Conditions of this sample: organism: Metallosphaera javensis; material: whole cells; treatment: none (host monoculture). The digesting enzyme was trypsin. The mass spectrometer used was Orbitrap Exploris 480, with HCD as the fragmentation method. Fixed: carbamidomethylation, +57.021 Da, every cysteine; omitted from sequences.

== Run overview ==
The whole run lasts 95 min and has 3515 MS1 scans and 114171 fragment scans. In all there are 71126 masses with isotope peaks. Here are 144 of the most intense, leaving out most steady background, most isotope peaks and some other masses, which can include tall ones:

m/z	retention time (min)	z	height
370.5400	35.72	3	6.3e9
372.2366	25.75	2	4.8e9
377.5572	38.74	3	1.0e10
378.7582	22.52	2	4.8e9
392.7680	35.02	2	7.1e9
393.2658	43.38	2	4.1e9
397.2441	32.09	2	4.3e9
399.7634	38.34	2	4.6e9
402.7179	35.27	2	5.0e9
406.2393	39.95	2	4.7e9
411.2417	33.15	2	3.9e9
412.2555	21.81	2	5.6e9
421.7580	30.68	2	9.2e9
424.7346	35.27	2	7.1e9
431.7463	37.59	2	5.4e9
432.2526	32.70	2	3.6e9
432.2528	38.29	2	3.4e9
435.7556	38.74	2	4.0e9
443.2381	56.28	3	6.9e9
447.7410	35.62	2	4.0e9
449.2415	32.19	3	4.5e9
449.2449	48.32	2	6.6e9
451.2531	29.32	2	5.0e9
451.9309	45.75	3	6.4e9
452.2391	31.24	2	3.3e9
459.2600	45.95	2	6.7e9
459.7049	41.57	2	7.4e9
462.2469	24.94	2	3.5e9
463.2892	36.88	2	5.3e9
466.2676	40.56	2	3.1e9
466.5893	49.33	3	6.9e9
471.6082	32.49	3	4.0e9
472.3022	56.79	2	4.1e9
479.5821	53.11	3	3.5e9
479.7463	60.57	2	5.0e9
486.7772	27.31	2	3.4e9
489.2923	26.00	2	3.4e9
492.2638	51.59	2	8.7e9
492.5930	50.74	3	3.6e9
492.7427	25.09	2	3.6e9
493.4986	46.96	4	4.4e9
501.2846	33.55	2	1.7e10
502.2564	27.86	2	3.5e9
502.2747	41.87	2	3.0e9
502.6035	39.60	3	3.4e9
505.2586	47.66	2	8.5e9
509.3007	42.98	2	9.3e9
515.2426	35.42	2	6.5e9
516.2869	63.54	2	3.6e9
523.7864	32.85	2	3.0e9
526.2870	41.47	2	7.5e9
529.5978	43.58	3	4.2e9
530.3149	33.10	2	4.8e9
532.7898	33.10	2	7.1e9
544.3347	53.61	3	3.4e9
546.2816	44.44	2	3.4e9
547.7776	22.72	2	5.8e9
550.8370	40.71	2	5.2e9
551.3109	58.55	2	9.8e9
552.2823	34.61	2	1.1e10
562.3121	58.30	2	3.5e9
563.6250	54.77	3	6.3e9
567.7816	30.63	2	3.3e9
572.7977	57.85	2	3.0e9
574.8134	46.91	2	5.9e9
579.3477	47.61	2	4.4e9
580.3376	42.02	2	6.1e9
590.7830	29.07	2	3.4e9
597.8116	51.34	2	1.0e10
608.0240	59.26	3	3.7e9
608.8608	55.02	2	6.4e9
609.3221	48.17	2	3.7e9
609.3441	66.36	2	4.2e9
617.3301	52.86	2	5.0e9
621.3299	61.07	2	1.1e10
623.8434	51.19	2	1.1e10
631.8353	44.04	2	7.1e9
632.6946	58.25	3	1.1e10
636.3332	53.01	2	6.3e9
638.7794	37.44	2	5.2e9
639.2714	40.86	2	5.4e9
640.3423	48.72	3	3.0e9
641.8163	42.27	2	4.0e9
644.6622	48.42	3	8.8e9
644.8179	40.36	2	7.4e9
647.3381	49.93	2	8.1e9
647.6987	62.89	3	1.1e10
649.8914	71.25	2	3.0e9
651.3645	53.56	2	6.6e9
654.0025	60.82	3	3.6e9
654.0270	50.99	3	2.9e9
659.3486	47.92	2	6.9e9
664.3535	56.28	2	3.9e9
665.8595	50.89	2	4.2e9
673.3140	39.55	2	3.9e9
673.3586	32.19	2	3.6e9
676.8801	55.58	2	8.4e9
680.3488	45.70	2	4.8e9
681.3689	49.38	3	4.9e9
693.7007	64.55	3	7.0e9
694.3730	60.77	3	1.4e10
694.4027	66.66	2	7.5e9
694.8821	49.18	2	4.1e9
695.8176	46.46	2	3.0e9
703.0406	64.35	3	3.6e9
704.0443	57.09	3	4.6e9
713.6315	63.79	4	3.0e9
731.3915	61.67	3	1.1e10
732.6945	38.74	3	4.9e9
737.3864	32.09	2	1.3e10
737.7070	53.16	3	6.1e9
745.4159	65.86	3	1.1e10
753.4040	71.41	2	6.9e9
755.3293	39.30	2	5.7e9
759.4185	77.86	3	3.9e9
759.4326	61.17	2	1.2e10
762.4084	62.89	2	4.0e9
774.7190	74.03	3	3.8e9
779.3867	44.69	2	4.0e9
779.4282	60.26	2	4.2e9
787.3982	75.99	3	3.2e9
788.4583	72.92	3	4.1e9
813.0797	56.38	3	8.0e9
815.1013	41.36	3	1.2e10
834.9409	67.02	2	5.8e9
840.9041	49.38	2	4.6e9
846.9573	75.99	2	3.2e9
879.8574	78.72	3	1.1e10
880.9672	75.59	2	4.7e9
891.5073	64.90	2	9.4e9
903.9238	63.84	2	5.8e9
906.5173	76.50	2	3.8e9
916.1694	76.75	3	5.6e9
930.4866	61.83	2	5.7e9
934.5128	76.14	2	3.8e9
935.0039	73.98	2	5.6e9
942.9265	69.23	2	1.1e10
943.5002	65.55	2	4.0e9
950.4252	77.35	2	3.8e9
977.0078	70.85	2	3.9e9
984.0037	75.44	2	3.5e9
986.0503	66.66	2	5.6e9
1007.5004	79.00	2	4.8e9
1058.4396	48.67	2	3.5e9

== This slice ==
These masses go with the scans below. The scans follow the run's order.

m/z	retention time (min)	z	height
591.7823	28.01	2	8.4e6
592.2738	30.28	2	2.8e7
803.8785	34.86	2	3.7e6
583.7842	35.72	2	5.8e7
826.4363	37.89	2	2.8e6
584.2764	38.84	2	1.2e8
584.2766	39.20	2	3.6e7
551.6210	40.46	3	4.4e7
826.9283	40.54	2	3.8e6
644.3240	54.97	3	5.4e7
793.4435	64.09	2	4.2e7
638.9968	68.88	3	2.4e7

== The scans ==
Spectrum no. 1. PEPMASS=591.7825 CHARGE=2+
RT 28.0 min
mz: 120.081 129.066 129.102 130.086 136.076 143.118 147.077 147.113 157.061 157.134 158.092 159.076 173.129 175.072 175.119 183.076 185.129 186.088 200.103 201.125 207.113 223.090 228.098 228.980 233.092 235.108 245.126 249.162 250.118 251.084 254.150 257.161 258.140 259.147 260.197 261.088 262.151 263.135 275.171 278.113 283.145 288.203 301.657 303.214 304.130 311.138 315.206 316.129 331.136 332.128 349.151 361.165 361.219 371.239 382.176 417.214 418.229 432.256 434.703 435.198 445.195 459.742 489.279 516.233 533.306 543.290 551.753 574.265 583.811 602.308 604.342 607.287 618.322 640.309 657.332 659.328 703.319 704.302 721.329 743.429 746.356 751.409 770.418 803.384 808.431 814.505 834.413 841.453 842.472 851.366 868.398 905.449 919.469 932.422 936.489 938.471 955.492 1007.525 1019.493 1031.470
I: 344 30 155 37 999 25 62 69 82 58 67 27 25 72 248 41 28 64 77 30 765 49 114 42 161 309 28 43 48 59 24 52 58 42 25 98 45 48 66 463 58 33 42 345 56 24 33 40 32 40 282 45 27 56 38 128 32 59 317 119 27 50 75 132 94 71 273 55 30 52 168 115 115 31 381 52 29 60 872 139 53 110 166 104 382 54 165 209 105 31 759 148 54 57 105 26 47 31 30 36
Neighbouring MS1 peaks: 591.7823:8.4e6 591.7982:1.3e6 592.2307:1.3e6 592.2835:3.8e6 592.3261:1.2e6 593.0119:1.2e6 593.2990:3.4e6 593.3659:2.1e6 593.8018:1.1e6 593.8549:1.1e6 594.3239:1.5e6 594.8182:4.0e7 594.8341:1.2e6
Peak labels: y1 +R at 175.12; y2 +I at 288.20; y5 +GDM[Oxidation] at 607.29; y6 +N at 721.33; y6^2 at 361.17; y7 +I at 834.41; y8 +A at 905.45; y9 +N at 1019.49; b2 +YN at 278.11; b3 +A at 349.15; y1-NH3 at 158.09; y3-CH4SO at 371.24; y5-CH4SO at 543.29; y6-CH4SO at 657.33; y6-H2O at 703.32; y6-NH3 at 704.30; y7-CH4SO at 770.42; y8-CH4SO at 841.45; y9-CH4SO at 955.49; b2-NH3 at 261.09; b3-H2O at 331.14; b3-NH3 at 332.13; a2 at 250.12; immonium Y at 136.08
Top candidate: YNAINGDM[Oxidation]IR [confident]

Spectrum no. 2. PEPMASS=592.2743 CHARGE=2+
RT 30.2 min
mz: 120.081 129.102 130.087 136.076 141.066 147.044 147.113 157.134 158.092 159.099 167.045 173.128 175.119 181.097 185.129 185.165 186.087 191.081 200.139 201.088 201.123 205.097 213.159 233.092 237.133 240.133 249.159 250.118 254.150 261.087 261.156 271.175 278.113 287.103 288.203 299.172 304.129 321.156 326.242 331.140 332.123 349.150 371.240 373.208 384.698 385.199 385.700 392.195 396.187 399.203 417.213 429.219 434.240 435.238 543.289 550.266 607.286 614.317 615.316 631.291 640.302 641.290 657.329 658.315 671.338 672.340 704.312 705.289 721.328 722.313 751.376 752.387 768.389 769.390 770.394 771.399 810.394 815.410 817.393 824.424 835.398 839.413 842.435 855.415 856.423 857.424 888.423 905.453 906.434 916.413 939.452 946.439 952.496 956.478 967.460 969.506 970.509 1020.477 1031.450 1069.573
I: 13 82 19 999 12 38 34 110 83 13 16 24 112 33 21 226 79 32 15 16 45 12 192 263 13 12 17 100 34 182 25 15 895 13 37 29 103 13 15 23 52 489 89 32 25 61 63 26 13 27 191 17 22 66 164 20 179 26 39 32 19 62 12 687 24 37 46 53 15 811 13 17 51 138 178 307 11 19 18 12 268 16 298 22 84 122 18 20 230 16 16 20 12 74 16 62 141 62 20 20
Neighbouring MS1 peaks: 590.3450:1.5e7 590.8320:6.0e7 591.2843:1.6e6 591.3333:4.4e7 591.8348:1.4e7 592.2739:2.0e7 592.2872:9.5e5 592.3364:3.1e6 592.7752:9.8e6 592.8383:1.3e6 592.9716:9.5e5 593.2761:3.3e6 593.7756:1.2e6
Relative to scan 1, the neutral mass is about 0.98 Da heavier. Recurring here: scan 1's b2, b3, y1, y2 and y5. Shifted by that mass: that scan's y6 to 722.31, y7 to 835.40, y8 to 906.43, y9 to 1020.48.
Peak labels: y1 +R at 175.12; y2 +I at 288.20; y3 +M[Oxidation] at 435.24; y4 +D at 550.27; y5 +G at 607.29; y6 +N[Deamidated] at 722.31; y7 +I at 835.40; y8 +A at 906.43; y9 +N at 1020.48; b2 +YN at 278.11; b3 +A at 349.15; y1-NH3 at 158.09; y2-NH3 at 271.18; y3-CH4SO at 371.24; y5-CH4SO at 543.29; y6-CH4SO at 658.32; y6-NH3 at 705.29; y7-CH4SO at 771.40; y7-H2O at 817.39; y8-CH4SO at 842.44; y8-H2O at 888.42; y9-CH4SO at 956.48; b2-NH3 at 261.09; b3-H2O at 331.14; b3-NH3 at 332.12; a2 at 250.12; a3 at 321.16; int(AI-CO) at 157.13; int(AI) at 185.13; int(NA) at 186.09; int(NAI) at 299.17; immonium Y at 136.08
Top candidate: YNAIN[Deamidated]GDM[Oxidation]IR [confident]

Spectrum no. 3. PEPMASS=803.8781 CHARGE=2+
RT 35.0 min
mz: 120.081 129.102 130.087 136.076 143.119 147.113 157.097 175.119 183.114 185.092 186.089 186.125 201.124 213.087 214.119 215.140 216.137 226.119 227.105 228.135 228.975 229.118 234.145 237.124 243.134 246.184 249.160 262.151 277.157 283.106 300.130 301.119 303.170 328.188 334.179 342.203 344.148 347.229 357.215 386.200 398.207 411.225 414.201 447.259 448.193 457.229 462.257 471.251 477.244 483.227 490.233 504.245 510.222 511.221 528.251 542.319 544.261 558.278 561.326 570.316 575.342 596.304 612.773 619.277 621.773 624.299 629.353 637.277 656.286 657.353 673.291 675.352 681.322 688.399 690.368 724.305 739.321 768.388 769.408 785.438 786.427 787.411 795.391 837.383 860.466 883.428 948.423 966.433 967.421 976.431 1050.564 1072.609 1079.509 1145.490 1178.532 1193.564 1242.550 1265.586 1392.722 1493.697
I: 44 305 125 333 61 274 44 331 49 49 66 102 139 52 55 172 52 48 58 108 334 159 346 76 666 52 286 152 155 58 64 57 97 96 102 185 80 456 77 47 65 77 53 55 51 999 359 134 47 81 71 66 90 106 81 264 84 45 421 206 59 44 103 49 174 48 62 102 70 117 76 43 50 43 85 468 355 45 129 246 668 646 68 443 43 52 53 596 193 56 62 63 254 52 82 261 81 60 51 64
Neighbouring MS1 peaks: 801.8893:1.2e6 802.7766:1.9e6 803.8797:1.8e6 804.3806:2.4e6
Peak labels: y1 +R at 175.12; y2 +S at 262.15; y4 +TN at 477.24; y5 +C at 637.28; y6 +S at 724.31; y7 +L at 837.38; y8 +E at 966.43; y9 +L at 1079.51; y10 +N at 1193.56; b2 +LD at 229.12; b4 +GQ at 414.20; b5 +N at 528.25; y8-H2O at 948.42; y12-NH3^2 at 681.32; b5-NH3 at 511.22; b6-NH3 at 624.30; a2 at 201.12; int(GQN) at 300.13
Top candidate: LDGQNLELSCTNSR [confident]

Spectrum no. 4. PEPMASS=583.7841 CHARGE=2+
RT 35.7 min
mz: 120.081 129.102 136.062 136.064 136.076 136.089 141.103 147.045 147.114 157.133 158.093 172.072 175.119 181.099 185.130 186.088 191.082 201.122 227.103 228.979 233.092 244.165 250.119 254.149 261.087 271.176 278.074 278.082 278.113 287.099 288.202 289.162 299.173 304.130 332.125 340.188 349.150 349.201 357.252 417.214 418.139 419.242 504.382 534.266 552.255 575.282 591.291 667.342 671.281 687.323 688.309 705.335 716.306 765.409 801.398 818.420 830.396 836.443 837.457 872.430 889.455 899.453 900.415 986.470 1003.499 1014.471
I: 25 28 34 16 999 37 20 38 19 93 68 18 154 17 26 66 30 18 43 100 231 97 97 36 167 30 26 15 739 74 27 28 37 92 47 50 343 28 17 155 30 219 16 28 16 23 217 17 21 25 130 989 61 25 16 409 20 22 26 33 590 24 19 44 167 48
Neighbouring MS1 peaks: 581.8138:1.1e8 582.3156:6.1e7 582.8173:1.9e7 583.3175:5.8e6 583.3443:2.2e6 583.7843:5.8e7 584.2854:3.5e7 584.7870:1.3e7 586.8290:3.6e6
Relative to scan 1, this peptide measures about 16.00 Da lighter. The peaks in common include that scan's b2, b3, y1 and y2. Moved by the same mass: that scan's y5 to 591.29, y6 to 705.34, y7 to 818.42, y8 to 889.46, y9 to 1003.50.
Peak labels: y1 +R at 175.12; y2 +I at 288.20; y3 +M at 419.24; y4 +D at 534.27; y5 +G at 591.29; y6 +N at 705.34; y7 +I at 818.42; y8 +A at 889.46; y9 +N at 1003.50; b2 +YN at 278.11; b3 +A at 349.15; y1-NH3 at 158.09; y2-NH3 at 271.18; y6-H2O at 687.32; y6-NH3 at 688.31; y7-NH3 at 801.40; y8-NH3 at 872.43; y9-NH3 at 986.47; b2-NH3 at 261.09; b3-NH3 at 332.13; a2 at 250.12; int(AI-CO) at 157.13; int(NG) at 172.07; int(AI) at 185.13; int(NA) at 186.09; int(NGD) at 287.10; int(NAI) at 299.17; int(NGDM) at 418.14; immonium Y at 136.08
Top candidate: YNAINGDMIR [confident]

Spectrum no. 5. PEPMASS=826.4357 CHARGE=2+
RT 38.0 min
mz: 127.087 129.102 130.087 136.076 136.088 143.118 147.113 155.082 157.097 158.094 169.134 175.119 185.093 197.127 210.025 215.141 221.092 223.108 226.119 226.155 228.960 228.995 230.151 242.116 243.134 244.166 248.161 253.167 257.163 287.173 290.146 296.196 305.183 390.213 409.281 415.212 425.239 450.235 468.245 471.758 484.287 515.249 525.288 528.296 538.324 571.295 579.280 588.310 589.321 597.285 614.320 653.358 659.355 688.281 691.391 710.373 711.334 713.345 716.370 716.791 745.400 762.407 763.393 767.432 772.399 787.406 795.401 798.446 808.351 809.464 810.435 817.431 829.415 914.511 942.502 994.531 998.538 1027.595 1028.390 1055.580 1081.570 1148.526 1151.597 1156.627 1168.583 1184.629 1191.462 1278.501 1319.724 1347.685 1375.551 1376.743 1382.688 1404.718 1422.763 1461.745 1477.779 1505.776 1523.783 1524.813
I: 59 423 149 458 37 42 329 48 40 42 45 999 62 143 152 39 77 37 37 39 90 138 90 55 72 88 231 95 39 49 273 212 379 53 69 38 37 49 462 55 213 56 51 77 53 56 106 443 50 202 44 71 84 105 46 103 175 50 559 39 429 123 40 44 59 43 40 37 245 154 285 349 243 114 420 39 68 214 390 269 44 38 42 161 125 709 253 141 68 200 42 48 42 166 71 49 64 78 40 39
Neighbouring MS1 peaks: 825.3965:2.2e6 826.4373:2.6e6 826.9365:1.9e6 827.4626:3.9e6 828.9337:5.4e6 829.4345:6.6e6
Peak labels: y1 +K at 147.11; y2 +T at 248.16; y3 +G at 305.18; y4 +Y at 468.25; y5 +E at 597.29; y6 +I at 710.37; y9 +NGL at 994.53; y10 +S at 1081.57; y11 +S at 1168.58; y13 +VD at 1382.69; b4 at 484.29; b7 +SSN at 772.40; b8 +G at 829.42; b8^2 at 415.21; b9 +L at 942.50; b9^2 at 471.76; b10 +I at 1055.58; b10^2 at 528.30; b11 +E at 1184.63; b12 +Y at 1347.69; b13 +G at 1404.72; b14 +T at 1505.78; y1-H2O at 129.10; y1-NH3 at 130.09; y2-H2O at 230.15; y3-H2O at 287.17; y4-H2O at 450.24; y5-H2O at 579.28; b2-NH3 at 253.17; a9 at 914.51; a10 at 1027.60; a11 at 1156.63; parent-H2O^2 at 817.43; int(IE-CO) at 215.14; int(YG) at 221.09; int(IE) at 243.13; immonium Y at 136.08
Top candidate: LRVDSSNGLIEYGTK [confident]

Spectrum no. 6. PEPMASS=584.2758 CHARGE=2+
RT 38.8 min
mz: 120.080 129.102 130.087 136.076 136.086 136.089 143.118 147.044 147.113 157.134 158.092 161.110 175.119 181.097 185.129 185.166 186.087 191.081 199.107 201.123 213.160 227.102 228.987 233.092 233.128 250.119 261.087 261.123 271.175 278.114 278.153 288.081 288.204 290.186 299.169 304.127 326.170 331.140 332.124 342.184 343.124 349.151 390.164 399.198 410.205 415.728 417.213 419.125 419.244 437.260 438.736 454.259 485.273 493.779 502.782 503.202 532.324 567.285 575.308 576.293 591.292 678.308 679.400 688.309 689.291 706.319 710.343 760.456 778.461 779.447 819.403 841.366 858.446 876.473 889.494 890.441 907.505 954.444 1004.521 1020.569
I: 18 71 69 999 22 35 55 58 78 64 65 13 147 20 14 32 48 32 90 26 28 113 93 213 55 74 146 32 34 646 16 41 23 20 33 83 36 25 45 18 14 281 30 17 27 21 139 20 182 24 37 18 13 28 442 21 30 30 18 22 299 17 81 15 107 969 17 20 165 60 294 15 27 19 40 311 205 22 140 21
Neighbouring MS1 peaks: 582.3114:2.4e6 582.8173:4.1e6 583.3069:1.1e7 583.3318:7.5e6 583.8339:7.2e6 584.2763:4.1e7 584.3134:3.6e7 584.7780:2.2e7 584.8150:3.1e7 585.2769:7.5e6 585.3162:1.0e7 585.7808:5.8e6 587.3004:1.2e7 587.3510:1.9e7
Relative to scan 4, the neutral mass is about 0.98 Da heavier. Shared peaks include scan 4's b2, b3, y1, y2, y3 and y5. Moved by the same mass: scan 4's y6 to 706.32, y7 to 819.40, y8 to 890.44.
Peak labels: y1 +R at 175.12; y2 +I at 288.20; y3 +M at 419.24; y5 +GD at 591.29; y6 +N[Deamidated] at 706.32; y7 +I at 819.40; y7^2 at 410.21; y8 +A at 890.44; b2 +YN at 278.11; b3 +A at 349.15; y1-NH3 at 158.09; y2-NH3 at 271.18; y6-H2O at 688.31; y6-NH3 at 689.29; b2-NH3 at 261.09; b3-H2O at 331.14; b3-NH3 at 332.12; a2 at 250.12; int(AI-CO) at 157.13; int(AI) at 185.13; int(NA) at 186.09; int(N[Deamidated]GD) at 288.08; int(NAI) at 299.17; int(N[Deamidated]GDM) at 419.13; immonium Y at 136.08
Top candidate: YNAIN[Deamidated]GDMIR [confident]

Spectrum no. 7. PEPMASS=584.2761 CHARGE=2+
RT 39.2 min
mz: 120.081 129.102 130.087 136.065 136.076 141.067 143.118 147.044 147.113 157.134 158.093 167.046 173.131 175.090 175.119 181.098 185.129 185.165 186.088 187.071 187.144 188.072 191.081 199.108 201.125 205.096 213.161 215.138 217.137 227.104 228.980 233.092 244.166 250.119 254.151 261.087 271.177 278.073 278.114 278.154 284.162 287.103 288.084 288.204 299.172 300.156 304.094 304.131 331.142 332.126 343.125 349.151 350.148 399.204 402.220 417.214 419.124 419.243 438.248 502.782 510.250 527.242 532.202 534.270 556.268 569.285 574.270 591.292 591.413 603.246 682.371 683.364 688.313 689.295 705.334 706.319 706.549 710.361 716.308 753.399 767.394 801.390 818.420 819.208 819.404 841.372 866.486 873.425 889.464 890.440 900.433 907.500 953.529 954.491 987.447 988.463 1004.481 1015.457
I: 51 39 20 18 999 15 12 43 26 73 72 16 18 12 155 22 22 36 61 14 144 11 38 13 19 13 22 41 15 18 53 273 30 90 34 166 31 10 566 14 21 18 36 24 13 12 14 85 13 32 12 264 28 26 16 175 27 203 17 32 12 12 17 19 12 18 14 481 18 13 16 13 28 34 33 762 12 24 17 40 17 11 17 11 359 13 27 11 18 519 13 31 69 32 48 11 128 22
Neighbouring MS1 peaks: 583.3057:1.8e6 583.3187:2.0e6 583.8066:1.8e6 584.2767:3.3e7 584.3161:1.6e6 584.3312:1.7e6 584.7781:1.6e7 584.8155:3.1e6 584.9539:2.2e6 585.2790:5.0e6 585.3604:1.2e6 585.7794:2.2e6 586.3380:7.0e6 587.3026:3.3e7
The same precursor as scan 6 and at about the same time. Recurring here: that scan's b3, y1, y2, y3, y5, y6, y7 and y8.
Peak labels: y1 +R at 175.12; y2 +I at 288.20; y3 +M at 419.24; y4 +D at 534.27; y5 +G at 591.29; y6 +N[Deamidated] at 706.32; y7 +I at 819.40; y8 +A at 890.44; y9 +N at 1004.48; b2 +YN at 278.11; b3 +A at 349.15; y1-NH3 at 158.09; y2-NH3 at 271.18; y3-NH3 at 402.22; y5-NH3 at 574.27; y6-H2O at 688.31; y6-NH3 at 689.30; y7-H2O at 801.39; y9-NH3 at 987.45; b2-NH3 at 261.09; b3-H2O at 331.14; b3-NH3 at 332.13; a2 at 250.12; int(AI-CO) at 157.13; int(AI) at 185.13; int(NA) at 186.09; int(N[Deamidated]GD) at 288.08; int(NAI) at 299.17; int(AIN[Deamidated]) at 300.16; int(GDM) at 304.09; int(N[Deamidated]GDM) at 419.12; immonium Y at 136.08
Top candidate: YNAIN[Deamidated]GDMIR [confident]

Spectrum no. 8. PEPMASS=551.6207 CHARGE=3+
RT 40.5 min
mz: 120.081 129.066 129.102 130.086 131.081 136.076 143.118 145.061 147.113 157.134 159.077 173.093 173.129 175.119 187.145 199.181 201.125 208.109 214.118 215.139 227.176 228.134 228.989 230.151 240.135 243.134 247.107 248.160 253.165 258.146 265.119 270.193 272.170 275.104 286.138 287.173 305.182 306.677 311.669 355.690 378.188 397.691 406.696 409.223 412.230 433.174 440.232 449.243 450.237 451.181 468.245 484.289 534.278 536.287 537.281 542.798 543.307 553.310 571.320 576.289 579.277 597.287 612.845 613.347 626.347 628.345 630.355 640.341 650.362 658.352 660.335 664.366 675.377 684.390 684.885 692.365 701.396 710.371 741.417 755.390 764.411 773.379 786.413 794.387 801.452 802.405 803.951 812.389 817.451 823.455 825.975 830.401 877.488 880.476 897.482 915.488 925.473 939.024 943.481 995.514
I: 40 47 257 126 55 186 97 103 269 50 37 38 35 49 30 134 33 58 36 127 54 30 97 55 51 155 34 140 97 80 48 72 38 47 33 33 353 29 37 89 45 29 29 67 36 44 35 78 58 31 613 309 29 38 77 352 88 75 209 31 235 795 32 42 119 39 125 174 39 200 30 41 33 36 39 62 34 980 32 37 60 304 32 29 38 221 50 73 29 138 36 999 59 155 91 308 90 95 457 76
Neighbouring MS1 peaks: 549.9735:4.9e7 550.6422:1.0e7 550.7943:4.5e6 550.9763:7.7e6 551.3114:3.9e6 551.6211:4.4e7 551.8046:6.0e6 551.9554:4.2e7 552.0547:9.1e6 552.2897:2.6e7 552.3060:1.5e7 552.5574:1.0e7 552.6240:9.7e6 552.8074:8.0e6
Compared with scan 5, this peptide measures about 0.98 Da heavier. Shared peaks include scan 5's b4, y1, y2, y3, y4, y5 and y6. Moved by the same mass: that scan's b7 to 773.38, b8 to 830.40, b9 to 943.48.
Peak labels: y1 +K at 147.11; y2 +T at 248.16; y3 +G at 305.18; y4 +Y at 468.25; y5 +E at 597.29; y6 +I at 710.37; y6^2 at 355.69; y7 +L at 823.46; y7^2 at 412.23; y8 +G at 880.48; b2 +LR at 270.19; b4 +VD at 484.29; b5 +S at 571.32; b6 +S at 658.35; b7 +N[Deamidated] at 773.38; b8 +G at 830.40; b9 +L at 943.48; y1-H2O at 129.10; y1-NH3 at 130.09; y2-H2O at 230.15; y3-H2O at 287.17; y4-H2O at 450.24; y5-H2O at 579.28; y6-H2O at 692.37; b2-NH3 at 253.17; b5-H2O at 553.31; b6-H2O at 640.34; b7-H2O^2 at 378.19; b8-H2O at 812.39; b8-H2O^2 at 406.70; b9-H2O at 925.47; a6 at 630.36; a8 at 802.41; a9 at 915.49; int(GT-CO) at 131.08; int(GT) at 159.08; int(LI-CO) at 199.18; int(IE-CO) at 215.14; int(LI) at 227.18; int(IE) at 243.13; int(N[Deamidated]GL) at 286.14; int(EYGT) at 451.18; immonium Y at 136.08
Top candidate: LRVDSSN[Deamidated]GLIEYGTK [confident]

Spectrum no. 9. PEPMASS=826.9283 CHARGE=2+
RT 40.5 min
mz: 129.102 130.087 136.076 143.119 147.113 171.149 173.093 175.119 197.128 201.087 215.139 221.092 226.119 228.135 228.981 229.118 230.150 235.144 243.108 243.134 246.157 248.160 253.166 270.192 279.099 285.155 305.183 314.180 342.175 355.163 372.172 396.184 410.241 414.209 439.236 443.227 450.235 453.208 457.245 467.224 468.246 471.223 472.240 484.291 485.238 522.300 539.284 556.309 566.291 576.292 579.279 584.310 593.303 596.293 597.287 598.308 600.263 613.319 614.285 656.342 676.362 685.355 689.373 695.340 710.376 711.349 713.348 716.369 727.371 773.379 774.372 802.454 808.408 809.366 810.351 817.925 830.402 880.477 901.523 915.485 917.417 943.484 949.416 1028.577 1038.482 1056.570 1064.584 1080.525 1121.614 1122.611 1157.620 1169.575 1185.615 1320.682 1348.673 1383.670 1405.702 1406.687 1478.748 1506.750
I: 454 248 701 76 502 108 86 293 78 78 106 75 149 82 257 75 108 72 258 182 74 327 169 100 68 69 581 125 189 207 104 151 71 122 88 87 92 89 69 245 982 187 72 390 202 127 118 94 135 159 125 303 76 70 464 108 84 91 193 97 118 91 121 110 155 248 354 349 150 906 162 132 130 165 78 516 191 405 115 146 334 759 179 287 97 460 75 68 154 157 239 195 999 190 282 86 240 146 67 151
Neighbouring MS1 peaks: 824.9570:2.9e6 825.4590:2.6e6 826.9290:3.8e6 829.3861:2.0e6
The same neutral mass as scan 8, in a different charge state and at about the same time. The peaks in common include that scan's b9, y1, y2, y3, y4, y5, y6 and y8.
Peak labels: y1 +K at 147.11; y2 +T at 248.16; y3 +G at 305.18; y4 +Y at 468.25; y5 +E at 597.29; y6 +I at 710.38; y8 +GL at 880.48; y11 +SSN[Deamidated] at 1169.58; y13 +VD at 1383.67; b2 +LR at 270.19; b4 +VD at 484.29; b7 +SSN[Deamidated] at 773.38; b8 +G at 830.40; b9 +L at 943.48; b9^2 at 472.24; b10 +I at 1056.57; b11 +E at 1185.62; b11^2 at 593.30; b12 +Y at 1348.67; b13 +G at 1405.70; b14 +T at 1506.75; y1-H2O at 129.10; y1-NH3 at 130.09; y2-H2O at 230.15; y4-H2O at 450.24; y5-H2O at 579.28; b2-NH3 at 253.17; b11-H2O^2 at 584.31; a9 at 915.49; a10 at 1028.58; a11 at 1157.62; a12 at 1320.68; a14 at 1478.75; parent-H2O^2 at 817.93; int(IE-CO) at 215.14; int(YG) at 221.09; int(IE) at 243.13; immonium Y at 136.08
Top candidate: LRVDSSN[Deamidated]GLIEYGTK [confident]

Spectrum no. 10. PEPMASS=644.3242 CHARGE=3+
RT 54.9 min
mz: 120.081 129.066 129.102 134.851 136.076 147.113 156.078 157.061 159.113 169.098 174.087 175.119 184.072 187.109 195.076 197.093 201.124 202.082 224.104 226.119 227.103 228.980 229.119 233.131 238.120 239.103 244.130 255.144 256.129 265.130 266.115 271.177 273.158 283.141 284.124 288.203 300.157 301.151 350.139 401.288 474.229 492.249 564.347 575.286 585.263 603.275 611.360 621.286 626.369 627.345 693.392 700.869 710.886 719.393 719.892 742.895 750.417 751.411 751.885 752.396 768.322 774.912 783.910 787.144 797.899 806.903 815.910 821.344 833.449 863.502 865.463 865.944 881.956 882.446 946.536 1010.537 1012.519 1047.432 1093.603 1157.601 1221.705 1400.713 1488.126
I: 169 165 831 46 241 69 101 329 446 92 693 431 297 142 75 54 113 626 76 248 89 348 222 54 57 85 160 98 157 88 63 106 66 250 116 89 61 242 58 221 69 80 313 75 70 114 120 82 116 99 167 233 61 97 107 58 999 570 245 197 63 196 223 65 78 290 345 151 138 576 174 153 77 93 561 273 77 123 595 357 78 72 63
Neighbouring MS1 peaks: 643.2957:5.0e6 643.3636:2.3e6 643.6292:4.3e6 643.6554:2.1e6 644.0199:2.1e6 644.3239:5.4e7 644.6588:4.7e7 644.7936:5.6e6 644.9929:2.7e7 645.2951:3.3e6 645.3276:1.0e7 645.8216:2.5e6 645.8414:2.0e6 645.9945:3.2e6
Peak labels: y1 +R at 175.12; y2 +I at 288.20; y3 +I at 401.29; y4 +Y at 564.35; y5 +E at 693.39; y6 +G at 750.42; y7 +L at 863.50; y8 +M[Oxidation] at 1010.54; y9 +F at 1157.60; y11 +DK at 1400.71; y11^2 at 700.87; y13^2 +ET at 815.91; b2 +NS at 202.08; b3 +V at 301.15; y2-NH3 at 271.18; y8-CH4SO at 946.54; y9-CH4SO at 1093.60; y10-CH4SO at 1221.71; y13-CH4SO^2 at 783.91; y13-H2O^2 at 806.90; b2-H2O at 184.07; b3-H2O at 283.14; b3-NH3 at 284.12; a2 at 174.09; a3 at 273.16; int(SV-CO) at 159.11; int(SV-H2O) at 169.10; int(SV) at 187.11; int(VE-CO) at 201.12; int(VE) at 229.12; int(DK) at 244.13; int(LGE) at 300.16; int(TDKF) at 492.25; immonium F at 120.08; immonium Y at 136.08
Top candidate: NSVETDKFM[Oxidation]LGEYIIR [confident]

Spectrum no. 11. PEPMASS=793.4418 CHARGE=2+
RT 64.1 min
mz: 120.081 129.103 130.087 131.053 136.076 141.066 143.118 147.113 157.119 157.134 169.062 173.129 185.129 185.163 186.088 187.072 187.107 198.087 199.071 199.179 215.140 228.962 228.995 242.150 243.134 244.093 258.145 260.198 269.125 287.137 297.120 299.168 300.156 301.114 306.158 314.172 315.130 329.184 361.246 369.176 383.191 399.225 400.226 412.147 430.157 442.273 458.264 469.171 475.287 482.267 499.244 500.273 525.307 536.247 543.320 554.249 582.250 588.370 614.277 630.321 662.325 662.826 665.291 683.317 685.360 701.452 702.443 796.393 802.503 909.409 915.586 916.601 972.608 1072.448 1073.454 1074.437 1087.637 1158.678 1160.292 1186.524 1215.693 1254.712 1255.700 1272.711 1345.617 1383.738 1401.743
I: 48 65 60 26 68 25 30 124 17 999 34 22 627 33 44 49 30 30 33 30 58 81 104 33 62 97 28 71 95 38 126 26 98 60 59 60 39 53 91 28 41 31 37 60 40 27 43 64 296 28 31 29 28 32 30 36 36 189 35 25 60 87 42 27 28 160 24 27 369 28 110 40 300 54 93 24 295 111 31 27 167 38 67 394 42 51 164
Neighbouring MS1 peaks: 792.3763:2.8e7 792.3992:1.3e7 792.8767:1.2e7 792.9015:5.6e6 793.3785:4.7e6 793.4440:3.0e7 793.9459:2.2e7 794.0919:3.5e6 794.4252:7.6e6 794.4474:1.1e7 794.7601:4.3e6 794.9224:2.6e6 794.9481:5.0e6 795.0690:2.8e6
Peak labels: y1 +K at 147.11; y2 +L at 260.20; y3 +T at 361.25; y4 +N at 475.29; y5 +I at 588.37; y6 +L at 701.45; y7 +T at 802.50; y8 +L at 915.59; y9 +G at 972.61; y10 +D at 1087.64; y11 +A at 1158.68; y12 +G at 1215.69; y13 +G at 1272.71; y14 +E at 1401.74; b2 +AL at 185.13; b3 +E at 314.17; b6 +GGA at 499.24; b7 +D at 614.28; y1-H2O at 129.10; y1-NH3 at 130.09; y4-NH3 at 458.26; y13-H2O at 1254.71; y13-NH3 at 1255.70; y14-H2O at 1383.74; a2 at 157.13; int(EG-H2O) at 169.06; int(GGA) at 186.09; int(EG) at 187.07; int(LT) at 215.14; int(LE) at 243.13; int(EGG) at 244.09; int(LEG) at 300.16; int(GGAD) at 301.11; int(EGGA) at 315.13; int(INT) at 329.18
Top candidate: ALEGGADGLTLINTLK [confident]

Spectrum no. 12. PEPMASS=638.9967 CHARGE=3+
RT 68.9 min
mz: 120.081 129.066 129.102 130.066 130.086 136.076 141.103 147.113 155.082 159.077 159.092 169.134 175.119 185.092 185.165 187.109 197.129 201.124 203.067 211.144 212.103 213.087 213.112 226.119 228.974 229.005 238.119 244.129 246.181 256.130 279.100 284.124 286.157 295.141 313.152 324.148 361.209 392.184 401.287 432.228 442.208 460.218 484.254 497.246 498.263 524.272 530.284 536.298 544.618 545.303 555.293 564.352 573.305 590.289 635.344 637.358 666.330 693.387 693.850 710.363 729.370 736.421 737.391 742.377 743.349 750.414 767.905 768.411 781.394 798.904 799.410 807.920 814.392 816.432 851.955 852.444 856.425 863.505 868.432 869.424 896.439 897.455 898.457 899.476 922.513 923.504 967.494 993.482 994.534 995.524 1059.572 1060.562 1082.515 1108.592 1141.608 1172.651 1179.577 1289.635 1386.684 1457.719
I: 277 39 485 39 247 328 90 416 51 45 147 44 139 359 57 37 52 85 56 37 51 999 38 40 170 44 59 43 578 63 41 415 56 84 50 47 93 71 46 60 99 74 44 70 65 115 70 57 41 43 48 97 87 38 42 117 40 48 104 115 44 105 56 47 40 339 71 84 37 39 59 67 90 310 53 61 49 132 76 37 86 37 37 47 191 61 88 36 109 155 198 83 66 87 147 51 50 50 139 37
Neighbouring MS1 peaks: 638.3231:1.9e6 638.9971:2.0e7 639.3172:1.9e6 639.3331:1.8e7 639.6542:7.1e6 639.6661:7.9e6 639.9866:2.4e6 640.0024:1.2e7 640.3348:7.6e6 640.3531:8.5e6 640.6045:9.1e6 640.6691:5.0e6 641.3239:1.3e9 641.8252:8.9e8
Relative to scan 10, the neutral mass is about 15.98 Da lighter. Shared peaks include scan 10's y1, y3, y4, y5, y6 and y7. Shifted by that mass, divided by the ion's charge: scan 10's y8 to 994.53, y9 to 1141.61, y13^2 to 807.92.
Peak labels: y1 +R at 175.12; y3 +II at 401.29; y4 +Y at 564.35; y5 +E at 693.39; y6 +G at 750.41; y7 +L at 863.51; y8 +M at 994.53; y9 +F at 1141.61; y10^2 +K at 635.34; y13^2 +ETD at 807.92; b14^2 at 814.39; y13-H2O^2 at 798.90; y13-NH3^2 at 799.41; b3-NH3 at 284.12; immonium F at 120.08; immonium Y at 136.08
Top candidate: NSVETDKFMLGEYIIR [fairly confident]

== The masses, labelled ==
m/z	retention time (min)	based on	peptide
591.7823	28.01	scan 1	YNAINGDM[Oxidation]IR
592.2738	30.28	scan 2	YNAIN[Deamidated]GDM[Oxidation]IR
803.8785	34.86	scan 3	LDGQNLELSCTNSR
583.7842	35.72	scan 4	YNAINGDMIR
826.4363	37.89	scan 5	LRVDSSNGLIEYGTK
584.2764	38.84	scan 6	YNAIN[Deamidated]GDMIR
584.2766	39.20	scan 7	YNAIN[Deamidated]GDMIR
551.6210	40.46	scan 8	LRVDSSN[Deamidated]GLIEYGTK
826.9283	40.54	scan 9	LRVDSSN[Deamidated]GLIEYGTK
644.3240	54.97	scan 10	NSVETDKFM[Oxidation]LGEYIIR
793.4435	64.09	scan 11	ALEGGADGLTLINTLK
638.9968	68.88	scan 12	NSVETDKFMLGEYIIR